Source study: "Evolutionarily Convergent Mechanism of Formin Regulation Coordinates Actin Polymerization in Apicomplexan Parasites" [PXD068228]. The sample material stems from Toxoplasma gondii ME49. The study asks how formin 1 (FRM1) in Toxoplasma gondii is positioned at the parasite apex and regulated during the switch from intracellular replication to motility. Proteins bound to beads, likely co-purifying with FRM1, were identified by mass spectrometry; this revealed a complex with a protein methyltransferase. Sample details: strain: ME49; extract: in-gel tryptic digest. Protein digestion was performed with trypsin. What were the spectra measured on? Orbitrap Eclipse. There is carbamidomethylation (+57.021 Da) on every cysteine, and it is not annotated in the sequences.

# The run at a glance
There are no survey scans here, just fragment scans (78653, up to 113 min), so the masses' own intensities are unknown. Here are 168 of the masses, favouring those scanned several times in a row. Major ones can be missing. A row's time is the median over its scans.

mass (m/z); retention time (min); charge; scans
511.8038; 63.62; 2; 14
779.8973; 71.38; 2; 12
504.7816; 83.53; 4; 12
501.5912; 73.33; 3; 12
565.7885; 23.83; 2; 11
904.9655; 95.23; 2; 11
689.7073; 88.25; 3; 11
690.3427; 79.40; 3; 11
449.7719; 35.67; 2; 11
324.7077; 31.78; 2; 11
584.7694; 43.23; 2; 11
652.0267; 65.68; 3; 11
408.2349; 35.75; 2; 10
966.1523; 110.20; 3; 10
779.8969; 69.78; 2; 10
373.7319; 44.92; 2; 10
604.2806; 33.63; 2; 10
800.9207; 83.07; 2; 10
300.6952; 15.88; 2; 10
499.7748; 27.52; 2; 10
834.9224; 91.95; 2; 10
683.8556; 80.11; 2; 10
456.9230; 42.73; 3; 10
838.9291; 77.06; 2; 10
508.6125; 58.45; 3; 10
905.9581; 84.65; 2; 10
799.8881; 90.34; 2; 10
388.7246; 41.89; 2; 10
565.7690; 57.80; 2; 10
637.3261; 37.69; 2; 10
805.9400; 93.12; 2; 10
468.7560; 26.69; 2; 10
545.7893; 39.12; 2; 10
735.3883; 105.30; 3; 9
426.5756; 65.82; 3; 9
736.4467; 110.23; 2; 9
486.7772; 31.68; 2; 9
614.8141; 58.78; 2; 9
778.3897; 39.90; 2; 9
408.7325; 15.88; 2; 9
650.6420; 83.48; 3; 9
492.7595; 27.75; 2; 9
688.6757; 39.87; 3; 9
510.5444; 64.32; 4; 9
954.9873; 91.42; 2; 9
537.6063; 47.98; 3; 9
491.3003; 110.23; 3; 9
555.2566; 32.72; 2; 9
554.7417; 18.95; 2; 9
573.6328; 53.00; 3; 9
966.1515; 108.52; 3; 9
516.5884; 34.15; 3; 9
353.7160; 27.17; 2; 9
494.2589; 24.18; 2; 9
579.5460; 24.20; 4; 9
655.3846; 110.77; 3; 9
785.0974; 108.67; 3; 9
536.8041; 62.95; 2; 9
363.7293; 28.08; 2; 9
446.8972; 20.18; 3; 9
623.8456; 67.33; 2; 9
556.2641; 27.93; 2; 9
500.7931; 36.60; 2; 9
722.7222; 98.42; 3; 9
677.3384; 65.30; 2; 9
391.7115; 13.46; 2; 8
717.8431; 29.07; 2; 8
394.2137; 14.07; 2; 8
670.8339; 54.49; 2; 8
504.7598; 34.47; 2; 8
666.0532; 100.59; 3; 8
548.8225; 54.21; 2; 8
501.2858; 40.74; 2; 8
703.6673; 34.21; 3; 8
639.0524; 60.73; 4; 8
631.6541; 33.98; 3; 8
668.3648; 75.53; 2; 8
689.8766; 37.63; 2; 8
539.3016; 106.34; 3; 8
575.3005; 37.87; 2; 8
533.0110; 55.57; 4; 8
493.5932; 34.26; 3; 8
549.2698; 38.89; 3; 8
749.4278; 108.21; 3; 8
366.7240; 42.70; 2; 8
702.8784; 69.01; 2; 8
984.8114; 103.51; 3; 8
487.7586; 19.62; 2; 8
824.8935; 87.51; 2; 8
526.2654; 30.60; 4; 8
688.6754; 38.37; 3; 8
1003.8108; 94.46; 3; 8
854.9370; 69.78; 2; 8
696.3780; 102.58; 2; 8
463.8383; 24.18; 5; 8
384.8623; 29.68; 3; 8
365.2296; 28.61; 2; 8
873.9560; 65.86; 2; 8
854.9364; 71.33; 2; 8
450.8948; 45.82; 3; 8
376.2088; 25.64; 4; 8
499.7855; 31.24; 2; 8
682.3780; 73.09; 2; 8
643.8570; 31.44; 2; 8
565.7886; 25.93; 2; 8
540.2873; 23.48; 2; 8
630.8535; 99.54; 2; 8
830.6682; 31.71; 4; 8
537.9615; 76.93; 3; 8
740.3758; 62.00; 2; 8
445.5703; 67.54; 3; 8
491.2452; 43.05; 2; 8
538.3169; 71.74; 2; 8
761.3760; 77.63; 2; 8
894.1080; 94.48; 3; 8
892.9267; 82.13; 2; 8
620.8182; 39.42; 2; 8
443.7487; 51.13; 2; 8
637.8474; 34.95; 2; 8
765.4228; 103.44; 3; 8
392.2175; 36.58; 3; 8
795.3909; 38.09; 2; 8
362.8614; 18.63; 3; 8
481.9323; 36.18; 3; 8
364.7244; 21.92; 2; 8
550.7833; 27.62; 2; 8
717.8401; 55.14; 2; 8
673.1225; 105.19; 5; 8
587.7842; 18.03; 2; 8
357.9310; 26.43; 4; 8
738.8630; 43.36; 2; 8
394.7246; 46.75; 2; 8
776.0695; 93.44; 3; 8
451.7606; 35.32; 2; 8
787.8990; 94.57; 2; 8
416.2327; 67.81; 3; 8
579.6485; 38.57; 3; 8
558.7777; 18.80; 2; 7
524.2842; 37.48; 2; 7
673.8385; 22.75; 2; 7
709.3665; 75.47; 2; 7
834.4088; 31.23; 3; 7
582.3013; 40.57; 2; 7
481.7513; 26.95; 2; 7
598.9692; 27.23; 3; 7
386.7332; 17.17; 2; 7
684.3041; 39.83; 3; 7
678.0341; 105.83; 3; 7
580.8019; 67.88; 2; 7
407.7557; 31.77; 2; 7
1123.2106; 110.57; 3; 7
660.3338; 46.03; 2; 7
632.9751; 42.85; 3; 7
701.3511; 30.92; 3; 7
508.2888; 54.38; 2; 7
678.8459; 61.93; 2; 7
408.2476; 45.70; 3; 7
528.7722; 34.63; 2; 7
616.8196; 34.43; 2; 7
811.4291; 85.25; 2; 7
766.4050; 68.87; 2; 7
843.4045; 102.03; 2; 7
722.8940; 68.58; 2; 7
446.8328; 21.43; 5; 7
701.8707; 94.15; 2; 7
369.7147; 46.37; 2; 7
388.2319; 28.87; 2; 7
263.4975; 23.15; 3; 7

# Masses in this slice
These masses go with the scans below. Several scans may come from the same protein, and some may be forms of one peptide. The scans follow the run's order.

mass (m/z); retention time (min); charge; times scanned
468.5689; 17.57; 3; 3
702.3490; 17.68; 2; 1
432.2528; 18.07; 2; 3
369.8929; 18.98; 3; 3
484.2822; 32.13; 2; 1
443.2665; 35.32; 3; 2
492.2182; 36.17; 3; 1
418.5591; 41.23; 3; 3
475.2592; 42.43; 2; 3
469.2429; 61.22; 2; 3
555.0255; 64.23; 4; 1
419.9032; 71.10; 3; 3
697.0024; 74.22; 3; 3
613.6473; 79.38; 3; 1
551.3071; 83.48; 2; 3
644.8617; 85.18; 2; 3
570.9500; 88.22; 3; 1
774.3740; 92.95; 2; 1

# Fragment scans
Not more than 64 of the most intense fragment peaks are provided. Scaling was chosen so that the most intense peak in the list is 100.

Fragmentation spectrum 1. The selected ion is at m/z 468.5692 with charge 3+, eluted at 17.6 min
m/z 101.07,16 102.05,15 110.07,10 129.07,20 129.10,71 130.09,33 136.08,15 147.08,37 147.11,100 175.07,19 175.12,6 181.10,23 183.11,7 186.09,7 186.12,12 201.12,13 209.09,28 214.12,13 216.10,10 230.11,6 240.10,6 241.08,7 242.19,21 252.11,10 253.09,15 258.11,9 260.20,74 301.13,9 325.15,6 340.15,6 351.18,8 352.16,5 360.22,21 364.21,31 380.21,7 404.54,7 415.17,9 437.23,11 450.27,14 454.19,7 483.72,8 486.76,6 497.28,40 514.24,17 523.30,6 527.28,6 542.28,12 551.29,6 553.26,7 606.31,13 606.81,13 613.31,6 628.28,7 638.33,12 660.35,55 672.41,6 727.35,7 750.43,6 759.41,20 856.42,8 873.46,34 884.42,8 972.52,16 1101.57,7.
Best hit: SSQEVNVYHNVK
Confidence: 99%
Source protein: Sarcalumenin/eps15 family protein (TGME49_231210, A0A125YPI0)
Peak identities:
  101.07 immonium Q
  102.05 immonium E
  110.07 immonium H
  129.10 y1-H2O
  130.09 y1-NH3
  136.08 immonium Y
  147.08 a2
  147.11 y1
  175.07 b2
  186.12 internal-VN-CO
  214.12 internal-VN
  216.10 internal-SQ
  230.11 internal-QE-CO
  240.10 internal-QE-H2O
  252.11 internal-HN
  258.11 internal-QE
  301.13 internal-YH
  351.18 internal-HNV
  360.22 y3
  380.21 y6++
  415.17 internal-YHN
  437.23 y7++
  486.76 y8++
  497.28 y4
  514.24 internal-NVYH
  542.28 y9-H2O++
  551.29 y9++
  606.31 y10-H2O++
  606.81 y10-NH3++
  660.35 y5
  759.41 y6
  873.46 y7
  972.52 y8
  1101.57 y9

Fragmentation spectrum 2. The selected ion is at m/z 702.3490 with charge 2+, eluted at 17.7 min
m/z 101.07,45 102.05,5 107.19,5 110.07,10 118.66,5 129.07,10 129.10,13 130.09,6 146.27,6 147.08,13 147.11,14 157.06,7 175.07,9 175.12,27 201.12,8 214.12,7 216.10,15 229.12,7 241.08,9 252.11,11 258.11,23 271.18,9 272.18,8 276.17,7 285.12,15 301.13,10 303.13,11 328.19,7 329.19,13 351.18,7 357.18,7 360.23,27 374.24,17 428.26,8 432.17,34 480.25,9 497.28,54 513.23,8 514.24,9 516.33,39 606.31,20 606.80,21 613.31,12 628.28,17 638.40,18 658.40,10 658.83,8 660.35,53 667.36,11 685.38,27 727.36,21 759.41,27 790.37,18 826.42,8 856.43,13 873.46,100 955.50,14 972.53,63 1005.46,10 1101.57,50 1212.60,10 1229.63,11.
Same neutral mass as scan 1, at another charge and at about the same time. Recurring here: that scan's y1, y3, y4, y5, y6, y7, y8 and y9.
Best hit: SSQEVNVYHNVK
Confidence: 99%
Source protein: Sarcalumenin/eps15 family protein (TGME49_231210, A0A125YPI0)
Peak identities:
  101.07 immonium Q
  102.05 immonium E
  110.07 immonium H
  129.10 y1-H2O
  130.09 y1-NH3
  147.08 a2
  147.11 y1
  157.06 b2-H2O
  175.07 b2
  201.12 internal-EV-CO
  214.12 internal-VN
  216.10 internal-SQ
  229.12 internal-EV
  252.11 internal-HN
  258.11 internal-QE
  285.12 b3-H2O
  301.13 internal-YH
  303.13 b3
  351.18 internal-HNV
  357.18 internal-QEV
  360.23 y3
  432.17 b4
  497.28 y4
  513.23 b5-H2O
  514.24 internal-NVYH
  606.31 y10-H2O++
  606.80 y10-NH3++
  658.83 y11++
  660.35 y5
  759.41 y6
  856.43 y7-NH3
  873.46 y7
  955.50 y8-NH3
  972.53 y8
  1101.57 y9
  1212.60 y10-NH3
  1229.63 y10

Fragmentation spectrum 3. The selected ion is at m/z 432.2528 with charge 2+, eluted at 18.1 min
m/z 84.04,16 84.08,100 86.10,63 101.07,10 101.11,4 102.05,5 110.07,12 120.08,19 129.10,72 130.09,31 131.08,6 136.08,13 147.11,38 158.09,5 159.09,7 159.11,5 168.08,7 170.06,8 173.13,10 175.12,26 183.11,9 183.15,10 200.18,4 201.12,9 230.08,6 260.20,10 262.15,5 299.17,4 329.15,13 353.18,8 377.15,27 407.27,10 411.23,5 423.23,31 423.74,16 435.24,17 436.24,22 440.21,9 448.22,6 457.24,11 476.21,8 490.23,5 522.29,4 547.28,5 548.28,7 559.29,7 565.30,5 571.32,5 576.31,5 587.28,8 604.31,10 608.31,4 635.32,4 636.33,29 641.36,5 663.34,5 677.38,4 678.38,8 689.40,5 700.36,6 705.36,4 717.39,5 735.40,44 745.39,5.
Best hit: KVNDFIK
Confidence: 95%
Source protein: Sarcalumenin/eps15 family protein (TGME49_231210, A0A125YPI0)
Peak identities:
  84.08 immonium K-NH3
  86.10 immonium L/I
  101.11 a1
  120.08 immonium F
  129.10 y1-H2O
  130.09 y1-NH3
  147.11 y1
  200.18 a2
  260.20 y2
  329.15 internal-VND
  377.15 internal-NDF
  407.27 y3
  423.74 prec-NH3++
  440.21 b4-NH3
  457.24 b4
  476.21 internal-VNDF
  490.23 internal-NDFI
  522.29 y4
  587.28 b5-NH3
  604.31 b5
  636.33 y5
  689.40 a6
  700.36 b6-NH3
  717.39 b6
  735.40 y6

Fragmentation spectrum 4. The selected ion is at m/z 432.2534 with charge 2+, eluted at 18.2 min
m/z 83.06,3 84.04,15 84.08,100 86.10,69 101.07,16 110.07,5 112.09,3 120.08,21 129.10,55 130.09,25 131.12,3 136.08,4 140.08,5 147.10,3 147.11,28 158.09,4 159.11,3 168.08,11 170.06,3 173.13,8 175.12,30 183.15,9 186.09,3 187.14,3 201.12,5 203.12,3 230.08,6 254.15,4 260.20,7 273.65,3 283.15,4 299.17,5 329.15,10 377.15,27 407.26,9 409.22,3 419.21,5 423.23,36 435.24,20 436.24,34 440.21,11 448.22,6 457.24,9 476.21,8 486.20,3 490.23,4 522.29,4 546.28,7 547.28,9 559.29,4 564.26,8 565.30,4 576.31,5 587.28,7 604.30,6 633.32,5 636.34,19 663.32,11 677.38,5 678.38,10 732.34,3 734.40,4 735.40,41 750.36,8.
Same precursor as scan 3 and at about the same time. Shared peaks include that scan's b4, b5, y1, y2, y3, y4, y5 and y6.
Best hit: KVNDFIK
Confidence: 95%
Other possibilities: KVDNFIK (5%)
Source protein: Sarcalumenin/eps15 family protein (TGME49_231210, A0A125YPI0)
Peak identities for the leading candidate:
  84.08 immonium K-NH3
  86.10 immonium L/I
  120.08 immonium F
  129.10 y1-H2O
  130.09 y1-NH3
  147.11 y1
  260.20 y2
  329.15 internal-VND
  377.15 internal-NDF
  407.26 y3
  440.21 b4-NH3
  457.24 b4
  476.21 internal-VNDF
  490.23 internal-NDFI
  522.29 y4
  576.31 a5
  587.28 b5-NH3
  604.30 b5
  636.34 y5
  735.40 y6

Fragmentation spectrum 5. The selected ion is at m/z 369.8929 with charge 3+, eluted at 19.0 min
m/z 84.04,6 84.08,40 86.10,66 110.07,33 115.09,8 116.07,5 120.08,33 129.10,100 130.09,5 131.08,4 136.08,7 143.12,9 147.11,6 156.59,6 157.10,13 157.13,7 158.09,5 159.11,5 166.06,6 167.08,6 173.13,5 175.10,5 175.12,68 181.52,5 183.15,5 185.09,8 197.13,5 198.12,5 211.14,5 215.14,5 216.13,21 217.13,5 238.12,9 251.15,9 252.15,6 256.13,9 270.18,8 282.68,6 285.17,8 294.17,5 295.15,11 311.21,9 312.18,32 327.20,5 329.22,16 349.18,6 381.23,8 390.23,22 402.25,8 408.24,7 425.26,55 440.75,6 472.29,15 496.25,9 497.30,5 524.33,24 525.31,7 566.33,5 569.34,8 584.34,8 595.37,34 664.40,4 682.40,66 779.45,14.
Best hit: SKLPSAVLHR
Confidence: 98%
Source protein: Sarcalumenin/eps15 family protein (TGME49_231210, A0A125YPI0)
Peak identities:
  84.08 immonium K-NH3
  86.10 immonium L/I
  110.07 immonium H
  156.59 y2++
  157.10 internal-PS-CO
  158.09 y1-NH3
  167.08 internal-PS-H2O
  175.12 y1
  183.15 internal-LP-CO
  185.09 internal-PS
  198.12 b2-H2O
  211.14 internal-LP
  216.13 b2
  238.12 internal-PSA-H2O
  251.15 internal-LH
  256.13 internal-PSA
  295.15 y2-NH3
  311.21 b3-H2O
  312.18 y2
  329.22 b3
  381.23 y7-H2O++
  390.23 y7++
  408.24 y3-NH3
  425.26 y3
  524.33 y4
  566.33 b6-H2O
  584.34 b6
  595.37 y5
  664.40 y6-H2O
  682.40 y6
  779.45 y7

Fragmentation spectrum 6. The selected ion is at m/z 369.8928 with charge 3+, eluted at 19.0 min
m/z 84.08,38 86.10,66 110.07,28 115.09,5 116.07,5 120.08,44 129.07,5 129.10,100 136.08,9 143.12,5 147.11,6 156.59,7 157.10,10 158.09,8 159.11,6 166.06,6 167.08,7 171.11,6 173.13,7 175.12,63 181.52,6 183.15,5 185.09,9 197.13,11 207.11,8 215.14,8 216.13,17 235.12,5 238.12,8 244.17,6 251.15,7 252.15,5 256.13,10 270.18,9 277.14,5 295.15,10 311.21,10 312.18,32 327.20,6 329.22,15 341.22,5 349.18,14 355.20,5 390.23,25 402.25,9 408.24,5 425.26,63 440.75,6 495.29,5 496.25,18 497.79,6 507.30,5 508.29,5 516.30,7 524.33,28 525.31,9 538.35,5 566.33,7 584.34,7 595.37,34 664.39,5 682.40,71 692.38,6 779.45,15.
The same precursor as scan 5 and at about the same time. The peaks in common include that scan's y2, y2++, y3, y4, y5, y6, y7 and y7++.
Best hit: SKLPSAVLHR
Confidence: 99%
Source protein: Sarcalumenin/eps15 family protein (TGME49_231210, A0A125YPI0)
Peak identities:
  84.08 immonium K-NH3
  86.10 immonium L/I
  110.07 immonium H
  143.12 internal-AV-CO
  156.59 y2++
  157.10 internal-PS-CO
  158.09 y1-NH3
  167.08 internal-PS-H2O
  171.11 internal-AV
  175.12 y1
  185.09 internal-PS
  216.13 b2
  238.12 internal-PSA-H2O
  251.15 internal-LH
  256.13 internal-PSA
  295.15 y2-NH3
  311.21 b3-H2O
  312.18 y2
  329.22 b3
  355.20 internal-PSAV
  390.23 y7++
  408.24 y3-NH3
  425.26 y3
  495.29 b5-H2O
  507.30 y4-NH3
  524.33 y4
  566.33 b6-H2O
  584.34 b6
  595.37 y5
  664.39 y6-H2O
  682.40 y6
  779.45 y7

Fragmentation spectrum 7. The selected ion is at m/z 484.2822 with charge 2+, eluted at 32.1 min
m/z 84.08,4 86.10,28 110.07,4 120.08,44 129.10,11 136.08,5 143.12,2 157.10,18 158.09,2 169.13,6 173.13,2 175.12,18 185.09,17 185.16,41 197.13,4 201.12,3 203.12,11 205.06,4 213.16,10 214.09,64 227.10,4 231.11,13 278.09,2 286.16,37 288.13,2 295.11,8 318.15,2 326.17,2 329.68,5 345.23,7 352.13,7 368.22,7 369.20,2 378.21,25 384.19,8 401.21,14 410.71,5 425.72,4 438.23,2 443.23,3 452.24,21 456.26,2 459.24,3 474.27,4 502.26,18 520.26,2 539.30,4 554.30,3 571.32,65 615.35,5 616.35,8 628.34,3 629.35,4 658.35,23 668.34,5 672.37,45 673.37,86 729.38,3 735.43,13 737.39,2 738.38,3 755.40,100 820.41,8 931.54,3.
Best hit: VIPSPEVAR
Confidence: 99%
Source protein: Sarcalumenin/eps15 family protein (TGME49_231210, A0A125YPI0)
Peak identities:
  86.10 immonium L/I
  157.10 internal-PS-CO
  158.09 y1-NH3
  175.12 y1
  185.09 internal-PS
  185.16 a2
  213.16 b2
  227.10 internal-PE
  286.16 y5++
  326.17 internal-PEV
  329.68 y6++
  345.23 y3
  369.20 y7-H2O++
  378.21 y7++
  456.26 y4-H2O
  474.27 y4
  554.30 y5-NH3
  571.32 y5
  658.35 y6
  737.39 y7-H2O
  738.38 y7-NH3
  755.40 y7
Likely interfering peptide: FM[+15.9949]GLTPER (2+), giving b2 295.11, b3 352.13, y3 401.21, y4 502.26, y5 615.35, y6 672.37

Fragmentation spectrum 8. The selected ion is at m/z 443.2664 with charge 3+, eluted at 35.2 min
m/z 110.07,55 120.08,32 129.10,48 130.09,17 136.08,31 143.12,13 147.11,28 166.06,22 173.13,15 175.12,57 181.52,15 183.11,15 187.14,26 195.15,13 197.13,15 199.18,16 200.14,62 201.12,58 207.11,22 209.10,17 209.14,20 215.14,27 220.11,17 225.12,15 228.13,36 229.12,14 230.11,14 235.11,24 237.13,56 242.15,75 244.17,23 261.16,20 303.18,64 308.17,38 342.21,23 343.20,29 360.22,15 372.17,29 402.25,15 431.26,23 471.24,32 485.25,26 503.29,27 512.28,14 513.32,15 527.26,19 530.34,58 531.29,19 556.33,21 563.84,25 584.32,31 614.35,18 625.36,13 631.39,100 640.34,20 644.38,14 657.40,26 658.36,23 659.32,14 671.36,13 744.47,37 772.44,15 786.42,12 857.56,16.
Best hit: VHAYLLTNLRK
Confidence: 99%
Source protein: Sarcalumenin/eps15 family protein (TGME49_231210, A0A125YPI0)
Peak identities:
  110.07 immonium H
  129.10 y1-H2O
  130.09 y1-NH3
  136.08 immonium Y
  147.11 y1
  200.14 y3-NH3++
  209.14 a2
  237.13 b2
  308.17 b3
  372.17 internal-HAY
  471.24 b4
  485.25 internal-HAYL
  513.32 y4-NH3
  530.34 y4
  584.32 b5
  631.39 y5
  744.47 y6
  857.56 y7

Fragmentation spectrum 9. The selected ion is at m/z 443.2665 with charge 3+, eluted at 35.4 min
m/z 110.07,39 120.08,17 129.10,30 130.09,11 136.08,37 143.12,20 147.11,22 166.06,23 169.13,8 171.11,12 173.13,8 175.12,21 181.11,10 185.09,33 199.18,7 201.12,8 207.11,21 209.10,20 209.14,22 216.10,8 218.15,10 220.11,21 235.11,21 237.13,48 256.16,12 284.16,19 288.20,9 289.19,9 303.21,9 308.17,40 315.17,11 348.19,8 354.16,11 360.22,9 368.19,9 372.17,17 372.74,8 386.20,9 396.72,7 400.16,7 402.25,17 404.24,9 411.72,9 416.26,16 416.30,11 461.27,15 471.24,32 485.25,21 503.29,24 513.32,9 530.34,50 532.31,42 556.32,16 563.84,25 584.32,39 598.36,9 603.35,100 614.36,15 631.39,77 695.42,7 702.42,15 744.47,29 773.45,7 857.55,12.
Same precursor as scan 8 and at about the same time. Shared peaks include that scan's b3, b4, b5, y1, y4, y5, y6 and y7.
Best hit: VHAYLLTNLRK
Confidence: 99%
Source protein: Sarcalumenin/eps15 family protein (TGME49_231210, A0A125YPI0)
Peak identities:
  110.07 immonium H
  129.10 y1-H2O
  130.09 y1-NH3
  136.08 immonium Y
  147.11 y1
  209.14 a2
  237.13 b2
  303.21 y2
  308.17 b3
  348.19 internal-AYL
  372.17 internal-HAY
  372.74 y6++
  471.24 b4
  485.25 internal-HAYL
  513.32 y4-NH3
  530.34 y4
  556.32 a5
  584.32 b5
  614.36 y5-NH3
  631.39 y5
  744.47 y6
  857.55 y7

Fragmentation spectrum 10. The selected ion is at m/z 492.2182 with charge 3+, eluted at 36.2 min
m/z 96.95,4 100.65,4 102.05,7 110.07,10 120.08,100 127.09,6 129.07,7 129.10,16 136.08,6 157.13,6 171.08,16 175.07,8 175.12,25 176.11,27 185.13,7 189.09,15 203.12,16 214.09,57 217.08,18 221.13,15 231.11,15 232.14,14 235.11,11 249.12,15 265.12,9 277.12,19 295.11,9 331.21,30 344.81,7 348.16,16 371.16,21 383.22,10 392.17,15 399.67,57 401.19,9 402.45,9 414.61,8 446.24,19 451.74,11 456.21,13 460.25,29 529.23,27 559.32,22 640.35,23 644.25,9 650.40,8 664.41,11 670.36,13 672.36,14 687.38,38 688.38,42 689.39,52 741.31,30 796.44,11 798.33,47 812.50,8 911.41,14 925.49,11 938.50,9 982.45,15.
Best hit: TDFEALGPDHCGR
Confidence: 99%
Source protein: Sarcalumenin/eps15 family protein (TGME49_231210, A0A125YPI0)
Peak identities:
  102.05 immonium E
  110.07 immonium H
  120.08 immonium F
  175.12 y1
  189.09 a2
  217.08 b2
  232.14 y2
  265.12 y4++
  348.16 internal-FEA
  371.16 y6++
  392.17 y3
  399.67 y7++
  456.21 y8++
  529.23 y4
  644.25 y5
  741.31 y6
  798.33 y7
  911.41 y8
  982.45 y9
Likely interfering peptide: FM[+15.9949]QLDVGR (2+), giving b2 295.11, y3 331.21, y4 446.24, y5 559.32, y6 687.38

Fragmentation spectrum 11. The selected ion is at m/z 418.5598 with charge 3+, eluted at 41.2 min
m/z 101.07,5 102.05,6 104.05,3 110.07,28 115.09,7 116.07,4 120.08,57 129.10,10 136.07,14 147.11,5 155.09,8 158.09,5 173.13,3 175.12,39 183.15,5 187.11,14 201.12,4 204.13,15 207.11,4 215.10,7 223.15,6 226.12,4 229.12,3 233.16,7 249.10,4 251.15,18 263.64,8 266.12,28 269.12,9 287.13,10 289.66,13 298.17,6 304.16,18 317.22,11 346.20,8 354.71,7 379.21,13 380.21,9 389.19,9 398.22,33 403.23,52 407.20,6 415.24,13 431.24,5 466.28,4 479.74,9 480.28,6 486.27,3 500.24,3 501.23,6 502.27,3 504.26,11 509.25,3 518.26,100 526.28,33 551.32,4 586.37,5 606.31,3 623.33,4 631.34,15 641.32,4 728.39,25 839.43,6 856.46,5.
Best hit: FLHQPLDVER
Confidence: 99%
Source protein: Sarcalumenin/eps15 family protein (TGME49_231210, A0A125YPI0)
Peak identities:
  101.07 immonium Q
  102.05 immonium E
  110.07 immonium H
  120.08 immonium F
  158.09 y1-NH3
  175.12 y1
  187.11 internal-DV-CO
  201.12 internal-LD-CO
  215.10 internal-DV
  223.15 internal-LH-CO
  226.12 internal-QP
  229.12 internal-LD
  233.16 a2
  251.15 internal-LH
  263.64 b4++
  266.12 internal-HQ
  287.13 y2-NH3
  304.16 y2
  379.21 internal-LHQ
  380.21 b3-H2O
  398.22 b3
  403.23 y3
  500.24 y4-H2O
  501.23 y4-NH3
  509.25 b4-NH3
  518.26 y4
  526.28 b4
  606.31 b5-NH3
  623.33 b5
  631.34 y5
  728.39 y6
  839.43 y7-NH3
  856.46 y7
Likely interfering peptide: MKEIAEAYLGK (3+), giving y1 147.11, y2 204.13, y3 317.22, y4 480.28, b4 502.27, y5 551.32

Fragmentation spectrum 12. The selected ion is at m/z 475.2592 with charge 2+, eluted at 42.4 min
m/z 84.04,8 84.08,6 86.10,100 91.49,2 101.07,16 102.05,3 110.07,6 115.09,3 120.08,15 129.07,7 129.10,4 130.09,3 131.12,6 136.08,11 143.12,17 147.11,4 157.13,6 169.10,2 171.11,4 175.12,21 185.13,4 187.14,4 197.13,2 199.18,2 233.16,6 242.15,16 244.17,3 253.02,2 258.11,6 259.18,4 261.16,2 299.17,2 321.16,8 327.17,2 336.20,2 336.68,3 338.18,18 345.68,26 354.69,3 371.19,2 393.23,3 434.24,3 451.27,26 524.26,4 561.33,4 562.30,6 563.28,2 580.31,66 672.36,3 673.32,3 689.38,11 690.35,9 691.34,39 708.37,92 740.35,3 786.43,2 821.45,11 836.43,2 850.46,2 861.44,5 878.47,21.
Best hit: AGLQELYR
Confidence: 99%
Source protein: Sarcalumenin/eps15 family protein (TGME49_231210, A0A125YPI0)
Peak identities:
  84.04 immonium E-H2O
  86.10 immonium L/I
  101.07 a2
  102.05 immonium E
  129.07 b2
  136.08 immonium Y
  143.12 internal-GL-CO
  171.11 internal-GL
  175.12 y1
  242.15 b3
  258.11 internal-QE
  299.17 internal-GLQ
  321.16 y2-NH3
  338.18 y2
  345.68 y5-H2O++
  354.69 y5++
  371.19 internal-LQE
  434.24 y3-NH3
  451.27 y3
  562.30 y4-H2O
  563.28 y4-NH3
  580.31 y4
  690.35 y5-H2O
  691.34 y5-NH3
  708.37 y5
  821.45 y6
  861.44 y7-NH3
  878.47 y7

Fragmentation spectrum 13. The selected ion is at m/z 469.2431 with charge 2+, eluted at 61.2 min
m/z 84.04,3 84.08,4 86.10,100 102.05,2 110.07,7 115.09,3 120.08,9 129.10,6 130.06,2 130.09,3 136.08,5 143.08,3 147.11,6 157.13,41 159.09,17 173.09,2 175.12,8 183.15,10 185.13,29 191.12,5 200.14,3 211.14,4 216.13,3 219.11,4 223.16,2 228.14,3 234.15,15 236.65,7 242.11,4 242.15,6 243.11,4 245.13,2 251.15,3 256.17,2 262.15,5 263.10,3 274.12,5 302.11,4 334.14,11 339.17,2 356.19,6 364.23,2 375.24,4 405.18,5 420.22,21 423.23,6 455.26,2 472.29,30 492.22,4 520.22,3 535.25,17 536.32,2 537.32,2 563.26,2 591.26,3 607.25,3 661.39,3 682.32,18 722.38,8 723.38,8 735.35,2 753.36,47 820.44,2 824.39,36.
Best hit: LAAFDWSK
Confidence: 99%
Source protein: Sarcalumenin/eps15 family protein (TGME49_231210, A0A125YPI0)
Peak identities:
  84.08 immonium K-NH3
  86.10 immonium L/I
  115.09 internal-AA-CO
  120.08 immonium F
  129.10 y1-H2O
  130.09 y1-NH3
  143.08 internal-AA
  147.11 y1
  157.13 a2
  159.09 immonium W
  185.13 b2
  191.12 internal-AF-CO
  216.13 y2-H2O
  219.11 internal-AF
  234.15 y2
  256.17 b3
  263.10 internal-FD
  274.12 internal-WS
  302.11 internal-DW
  334.14 internal-AFD
  405.18 internal-AAFD
  420.22 y3
  520.22 internal-AFDW
  535.25 y4
  682.32 y5
  735.35 y6-H2O
  753.36 y6
  824.39 y7
Likely interfering peptide: ATIHIGEPIPISR (3+), giving b2 173.09, y1 175.12, y2 262.15, y3 375.24, b4 423.23, y4 472.29, b5 536.32, b7 722.38

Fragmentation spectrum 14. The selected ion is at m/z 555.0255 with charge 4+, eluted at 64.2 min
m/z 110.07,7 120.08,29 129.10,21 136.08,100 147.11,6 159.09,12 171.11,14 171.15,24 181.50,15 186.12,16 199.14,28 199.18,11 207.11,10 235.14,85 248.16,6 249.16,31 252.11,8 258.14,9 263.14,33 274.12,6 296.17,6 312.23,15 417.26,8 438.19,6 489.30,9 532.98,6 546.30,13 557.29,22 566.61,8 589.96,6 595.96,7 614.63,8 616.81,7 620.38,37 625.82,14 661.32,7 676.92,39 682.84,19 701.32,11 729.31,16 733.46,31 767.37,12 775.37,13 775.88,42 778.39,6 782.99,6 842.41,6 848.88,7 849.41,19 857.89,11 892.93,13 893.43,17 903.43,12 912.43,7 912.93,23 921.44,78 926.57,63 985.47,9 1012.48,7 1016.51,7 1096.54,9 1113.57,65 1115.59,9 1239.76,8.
Best hit: VYIGSFWNHPLQNDENRK
Confidence: 99%
Source protein: Sarcalumenin/eps15 family protein (TGME49_231210, A0A125YPI0)
Peak identities:
  110.07 immonium H
  120.08 immonium F
  129.10 y1-H2O
  136.08 immonium Y
  147.11 y1
  159.09 immonium W
  171.11 internal-IG
  235.14 a2
  252.11 internal-NH
  258.14 internal-IGS
  263.14 b2
  417.26 y3
  438.19 internal-WNH
  546.30 y4
  557.29 y9++
  566.61 y13+++
  614.63 y15+++
  616.81 y10-H2O++
  625.82 y10++
  661.32 y5
  682.84 y11++
  767.37 y12-NH3++
  775.37 y6
  775.88 y12++
  849.41 y13++
  892.93 y14++
  893.43 y14++ M+1
  903.43 y7
  912.43 y15-H2O++
  912.93 y15-NH3++
  921.44 y15++
  1016.51 y8
  1096.54 y9-NH3
  1113.57 y9

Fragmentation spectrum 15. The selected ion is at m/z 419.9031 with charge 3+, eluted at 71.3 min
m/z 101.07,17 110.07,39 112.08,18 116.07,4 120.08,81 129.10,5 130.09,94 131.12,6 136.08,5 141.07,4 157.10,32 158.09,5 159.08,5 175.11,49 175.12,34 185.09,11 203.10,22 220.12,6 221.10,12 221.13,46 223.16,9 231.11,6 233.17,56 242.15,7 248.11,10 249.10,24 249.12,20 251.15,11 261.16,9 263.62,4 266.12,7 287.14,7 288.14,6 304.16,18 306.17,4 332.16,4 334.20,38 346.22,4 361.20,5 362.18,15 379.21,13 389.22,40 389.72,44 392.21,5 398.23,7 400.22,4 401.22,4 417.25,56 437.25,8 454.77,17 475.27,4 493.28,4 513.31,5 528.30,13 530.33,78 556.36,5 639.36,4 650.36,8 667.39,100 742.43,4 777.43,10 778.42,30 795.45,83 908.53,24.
Best hit: TTFIQHLLER
Confidence: 99%
Source protein: Sarcalumenin/eps15 family protein (TGME49_231210, A0A125YPI0)
Peak identities:
  101.07 immonium Q
  110.07 immonium H
  120.08 immonium F
  158.09 y1-NH3
  175.11 a2
  175.12 y1
  185.09 b2-H2O
  203.10 b2
  221.13 internal-TF-CO
  223.16 internal-HL-CO
  231.11 internal-TF-H2O
  233.17 internal-FI-CO
  242.15 internal-IQ
  249.12 internal-TF
  251.15 internal-HL
  261.16 internal-FI
  266.12 internal-QH
  287.14 y2-NH3
  304.16 y2
  332.16 b3-H2O
  334.20 y5++
  379.21 internal-IQH
  389.22 y6-H2O++
  389.72 y6-NH3++
  398.23 y6++
  400.22 y3-NH3
  417.25 y3
  454.77 y7++
  493.28 internal-HLLE
  513.31 y4-NH3
  528.30 y8++
  530.33 y4
  650.36 y5-NH3
  667.39 y5
  777.43 y6-H2O
  778.42 y6-NH3
  795.45 y6
  908.53 y7

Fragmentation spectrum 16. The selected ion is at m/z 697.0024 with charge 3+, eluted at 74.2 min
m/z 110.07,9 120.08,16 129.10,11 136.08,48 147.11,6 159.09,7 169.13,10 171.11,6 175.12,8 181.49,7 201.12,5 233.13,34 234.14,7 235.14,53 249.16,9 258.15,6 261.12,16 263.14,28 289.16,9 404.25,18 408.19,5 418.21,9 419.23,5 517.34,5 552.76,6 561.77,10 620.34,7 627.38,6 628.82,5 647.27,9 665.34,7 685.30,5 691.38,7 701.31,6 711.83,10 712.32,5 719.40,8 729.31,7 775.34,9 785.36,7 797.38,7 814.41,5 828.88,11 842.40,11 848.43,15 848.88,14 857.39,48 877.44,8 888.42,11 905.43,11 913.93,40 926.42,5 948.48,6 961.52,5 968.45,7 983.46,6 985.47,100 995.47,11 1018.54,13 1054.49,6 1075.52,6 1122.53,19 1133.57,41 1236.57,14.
Relative to scan 14, the neutral mass is about 128.09 Da lighter. Recurring here: that scan's b2. Shifted by that mass: scan 14's y4 to 418.21 (y3 here), y6 to 647.27 (y5 here), y7 to 775.34 (y6 here), y8 to 888.42 (y7 here), y9 to 985.47 (y8 here).
Best hit: VYIGSFWNHPLQNDENR
Confidence: 99%
Source protein: Sarcalumenin/eps15 family protein (TGME49_231210, A0A125YPI0)
Peak identities:
  110.07 immonium H
  120.08 immonium F
  136.08 immonium Y
  159.09 immonium W
  171.11 internal-IG
  175.12 y1
  235.14 a2
  258.15 internal-IGS
  263.14 b2
  289.16 y2
  418.21 y3
  552.76 b9++
  561.77 y9++
  647.27 y5
  711.83 y11++
  775.34 y6
  785.36 y12++
  828.88 y13++
  848.88 y14-NH3++
  857.39 y14++
  888.42 y7
  905.43 y15-NH3++
  913.93 y15++
  985.47 y8
  995.47 y16++
  1122.53 y9
  1236.57 y10
Likely interfering peptide: EPPLCSLEGASADAAVQM[+15.9949]VK (3+), giving y1 147.11, y5 620.34, y6 691.38, y8 877.44, b9 983.46, b10 1054.49

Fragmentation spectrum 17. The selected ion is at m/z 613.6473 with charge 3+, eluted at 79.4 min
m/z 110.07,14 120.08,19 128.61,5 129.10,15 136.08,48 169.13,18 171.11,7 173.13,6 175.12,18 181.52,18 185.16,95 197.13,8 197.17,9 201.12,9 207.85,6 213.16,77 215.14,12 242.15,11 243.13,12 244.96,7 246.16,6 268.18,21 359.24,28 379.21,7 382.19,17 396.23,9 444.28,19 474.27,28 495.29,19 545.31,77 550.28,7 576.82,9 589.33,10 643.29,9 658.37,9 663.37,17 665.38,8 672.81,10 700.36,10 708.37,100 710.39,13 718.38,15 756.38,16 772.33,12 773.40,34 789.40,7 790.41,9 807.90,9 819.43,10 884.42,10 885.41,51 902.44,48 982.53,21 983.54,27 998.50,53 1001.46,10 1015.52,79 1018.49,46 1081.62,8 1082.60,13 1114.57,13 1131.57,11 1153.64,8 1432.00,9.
Best hit: KLFEAEANDLYADIAR
Confidence: 99%
Source protein: Sarcalumenin/eps15 family protein (TGME49_231210, A0A125YPI0)
Peak identities:
  120.08 immonium F
  136.08 immonium Y
  175.12 y1
  246.16 y2
  359.24 y3
  474.27 y4
  545.31 y5
  589.33 b5
  708.37 y6
  718.38 b6
  1001.46 b9-NH3
  1018.49 b9
  1131.57 b10
Likely interfering peptide: LMHLPAPTPVAGLAVSSVQHPSLK (4+), giving b3 382.19, y4 444.28, b6 663.37, y9 982.53

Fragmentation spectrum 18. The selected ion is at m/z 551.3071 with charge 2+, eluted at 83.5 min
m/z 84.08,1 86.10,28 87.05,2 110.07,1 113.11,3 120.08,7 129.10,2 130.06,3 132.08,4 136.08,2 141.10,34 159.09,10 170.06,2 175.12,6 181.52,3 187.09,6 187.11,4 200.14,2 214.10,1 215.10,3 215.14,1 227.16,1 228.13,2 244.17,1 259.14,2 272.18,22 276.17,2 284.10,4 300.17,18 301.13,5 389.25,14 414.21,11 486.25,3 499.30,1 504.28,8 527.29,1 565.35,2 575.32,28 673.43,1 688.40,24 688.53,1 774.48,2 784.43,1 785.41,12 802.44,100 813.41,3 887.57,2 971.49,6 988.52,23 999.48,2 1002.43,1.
Best hit: IWNLADLTR
Confidence: 99%
Source protein: Sarcalumenin/eps15 family protein (TGME49_231210, A0A125YPI0)
Peak identities:
  86.10 immonium L/I
  87.05 immonium N
  159.09 immonium W
  175.12 y1
  200.14 internal-NL-CO
  215.14 internal-LT
  228.13 internal-NL
  259.14 y2-NH3
  272.18 a2
  276.17 y2
  300.17 b2
  301.13 internal-WN
  389.25 y3
  414.21 b3
  486.25 y8-NH3++
  504.28 y4
  527.29 b4
  575.32 y5
  688.40 y6
  784.43 y7-H2O
  785.41 y7-NH3
  802.44 y7
  971.49 y8-NH3
  988.52 y8

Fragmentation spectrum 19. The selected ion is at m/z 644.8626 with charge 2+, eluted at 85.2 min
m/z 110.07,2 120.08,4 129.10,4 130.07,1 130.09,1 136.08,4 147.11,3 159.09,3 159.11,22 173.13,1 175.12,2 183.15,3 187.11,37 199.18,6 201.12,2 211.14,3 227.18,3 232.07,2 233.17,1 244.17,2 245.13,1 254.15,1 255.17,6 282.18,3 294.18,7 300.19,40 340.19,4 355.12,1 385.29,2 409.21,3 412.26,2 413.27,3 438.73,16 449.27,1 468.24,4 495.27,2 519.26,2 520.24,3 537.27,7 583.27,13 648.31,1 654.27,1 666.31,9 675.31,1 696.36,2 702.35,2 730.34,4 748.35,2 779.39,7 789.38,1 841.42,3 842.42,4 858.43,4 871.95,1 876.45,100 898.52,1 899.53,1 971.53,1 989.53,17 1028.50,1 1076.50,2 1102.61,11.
Best hit: SVLLPLEQDFK
Confidence: 99%
Source protein: Sarcalumenin/eps15 family protein (TGME49_231210, A0A125YPI0)
Peak identities:
  120.08 immonium F
  129.10 y1-H2O
  130.09 y1-NH3
  147.11 y1
  159.11 a2
  183.15 internal-LP-CO
  187.11 b2
  199.18 internal-LL-CO
  211.14 internal-LP
  227.18 internal-LL
  282.18 b3-H2O
  294.18 y2
  300.19 b3
  340.19 internal-PLE
  409.21 y3
  413.27 b4
  438.73 y7++
  468.24 internal-PLEQ
  495.27 y8++
  519.26 y4-H2O
  520.24 y4-NH3
  537.27 y4
  583.27 internal-PLEQD
  666.31 y5
  730.34 internal-PLEQDF
  779.39 y6
  858.43 y7-H2O
  876.45 y7
  971.53 y8-H2O
  989.53 y8
  1102.61 y9

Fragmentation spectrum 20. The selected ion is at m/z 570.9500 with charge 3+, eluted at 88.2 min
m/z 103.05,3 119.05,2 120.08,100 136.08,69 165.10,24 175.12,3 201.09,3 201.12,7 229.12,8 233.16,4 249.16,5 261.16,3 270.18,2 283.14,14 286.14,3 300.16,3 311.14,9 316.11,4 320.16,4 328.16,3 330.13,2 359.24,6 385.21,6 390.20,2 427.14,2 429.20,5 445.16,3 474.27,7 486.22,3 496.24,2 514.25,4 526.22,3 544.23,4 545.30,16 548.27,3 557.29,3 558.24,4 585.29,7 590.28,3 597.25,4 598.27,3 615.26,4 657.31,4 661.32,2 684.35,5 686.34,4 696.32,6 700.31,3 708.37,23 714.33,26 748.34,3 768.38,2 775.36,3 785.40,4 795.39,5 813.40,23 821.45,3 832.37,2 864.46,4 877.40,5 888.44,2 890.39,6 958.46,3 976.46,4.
Relative to scan 17, this peptide measures about 128.09 Da lighter. The peaks in common include that scan's y1, y3, y4, y5 and y6. Shifted by that mass: scan 17's b6 to 590.28 (b5 here), b9 to 890.39 (b8 here).
Best hit: LFEAEANDLYADIAR
Confidence: 99%
Source protein: Sarcalumenin/eps15 family protein (TGME49_231210, A0A125YPI0)
Peak identities:
  120.08 immonium F
  136.08 immonium Y
  175.12 y1
  201.09 internal-EA
  201.12 internal-DL-CO
  229.12 internal-DL
  233.16 a2
  261.16 b2
  300.16 internal-ADI
  330.13 internal-EAE
  359.24 y3
  390.20 b3
  474.27 y4
  545.30 y5
  590.28 b5
  661.32 b6
  708.37 y6
  775.36 b7
  821.45 y7
  890.39 b8

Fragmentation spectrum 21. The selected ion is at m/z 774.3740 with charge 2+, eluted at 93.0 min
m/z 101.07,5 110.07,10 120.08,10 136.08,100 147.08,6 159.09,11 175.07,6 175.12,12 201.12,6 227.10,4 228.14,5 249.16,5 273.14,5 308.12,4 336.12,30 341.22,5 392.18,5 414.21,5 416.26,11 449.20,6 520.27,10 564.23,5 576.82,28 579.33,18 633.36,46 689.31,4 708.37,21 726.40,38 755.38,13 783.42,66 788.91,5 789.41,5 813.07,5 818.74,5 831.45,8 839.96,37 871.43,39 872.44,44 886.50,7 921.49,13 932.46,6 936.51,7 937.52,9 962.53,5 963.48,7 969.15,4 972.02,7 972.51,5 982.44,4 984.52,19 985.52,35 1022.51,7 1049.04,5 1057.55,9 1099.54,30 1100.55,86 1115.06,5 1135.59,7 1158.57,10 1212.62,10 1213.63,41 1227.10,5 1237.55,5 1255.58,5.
Best hit: DGYLDLYEYGLAR
Confidence: 99%
Source protein: Sarcalumenin/eps15 family protein (TGME49_231210, A0A125YPI0)
Peak identities:
  136.08 immonium Y
  175.12 y1
  308.12 a3
  336.12 b3
  392.18 internal-YLD
  416.26 y4
  449.20 b4
  564.23 b5
  579.33 y5
  708.37 y6
  871.43 y7
  872.44 y7 M+1
  984.52 y8
  1099.54 y9
  1212.62 y10

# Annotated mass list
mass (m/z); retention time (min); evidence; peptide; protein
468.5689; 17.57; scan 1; SSQEVNVYHNVK; Sarcalumenin/eps15 family protein (A0A125YPI0)
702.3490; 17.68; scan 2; SSQEVNVYHNVK; Sarcalumenin/eps15 family protein (A0A125YPI0)
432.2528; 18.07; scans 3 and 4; KVNDFIK; Sarcalumenin/eps15 family protein (A0A125YPI0)
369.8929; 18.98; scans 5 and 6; SKLPSAVLHR; Sarcalumenin/eps15 family protein (A0A125YPI0)
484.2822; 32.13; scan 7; VIPSPEVAR; Sarcalumenin/eps15 family protein (A0A125YPI0)
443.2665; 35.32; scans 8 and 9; VHAYLLTNLRK; Sarcalumenin/eps15 family protein (A0A125YPI0)
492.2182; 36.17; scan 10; TDFEALGPDHCGR; Sarcalumenin/eps15 family protein (A0A125YPI0)
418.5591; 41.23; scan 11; FLHQPLDVER; Sarcalumenin/eps15 family protein (A0A125YPI0)
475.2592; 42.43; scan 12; AGLQELYR; Sarcalumenin/eps15 family protein (A0A125YPI0)
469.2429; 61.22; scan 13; LAAFDWSK; Sarcalumenin/eps15 family protein (A0A125YPI0)
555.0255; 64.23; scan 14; VYIGSFWNHPLQNDENRK; Sarcalumenin/eps15 family protein (A0A125YPI0)
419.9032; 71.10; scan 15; TTFIQHLLER; Sarcalumenin/eps15 family protein (A0A125YPI0)
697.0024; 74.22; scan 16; VYIGSFWNHPLQNDENR; Sarcalumenin/eps15 family protein (A0A125YPI0)
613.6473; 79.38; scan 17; KLFEAEANDLYADIAR; Sarcalumenin/eps15 family protein (A0A125YPI0)
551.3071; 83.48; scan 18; IWNLADLTR; Sarcalumenin/eps15 family protein (A0A125YPI0)
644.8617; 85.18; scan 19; SVLLPLEQDFK; Sarcalumenin/eps15 family protein (A0A125YPI0)
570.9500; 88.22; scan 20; LFEAEANDLYADIAR; Sarcalumenin/eps15 family protein (A0A125YPI0)
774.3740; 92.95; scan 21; DGYLDLYEYGLAR; Sarcalumenin/eps15 family protein (A0A125YPI0)

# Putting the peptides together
- Scans 1, 2, 3, 4, 5, 6, 7, 8, 9, 10, 11, 12, 13, 14, 15, 16, 17, 18, 19, 20 and 21: 17 peptides of Sarcalumenin/eps15 family protein (TGME49_231210, A0A125YPI0). These scans cover residues 14-44, 75-84, 245-286, 295-301, 308-318, 364-371, 439-448, 451-463 and 476-507 of its 594 residues.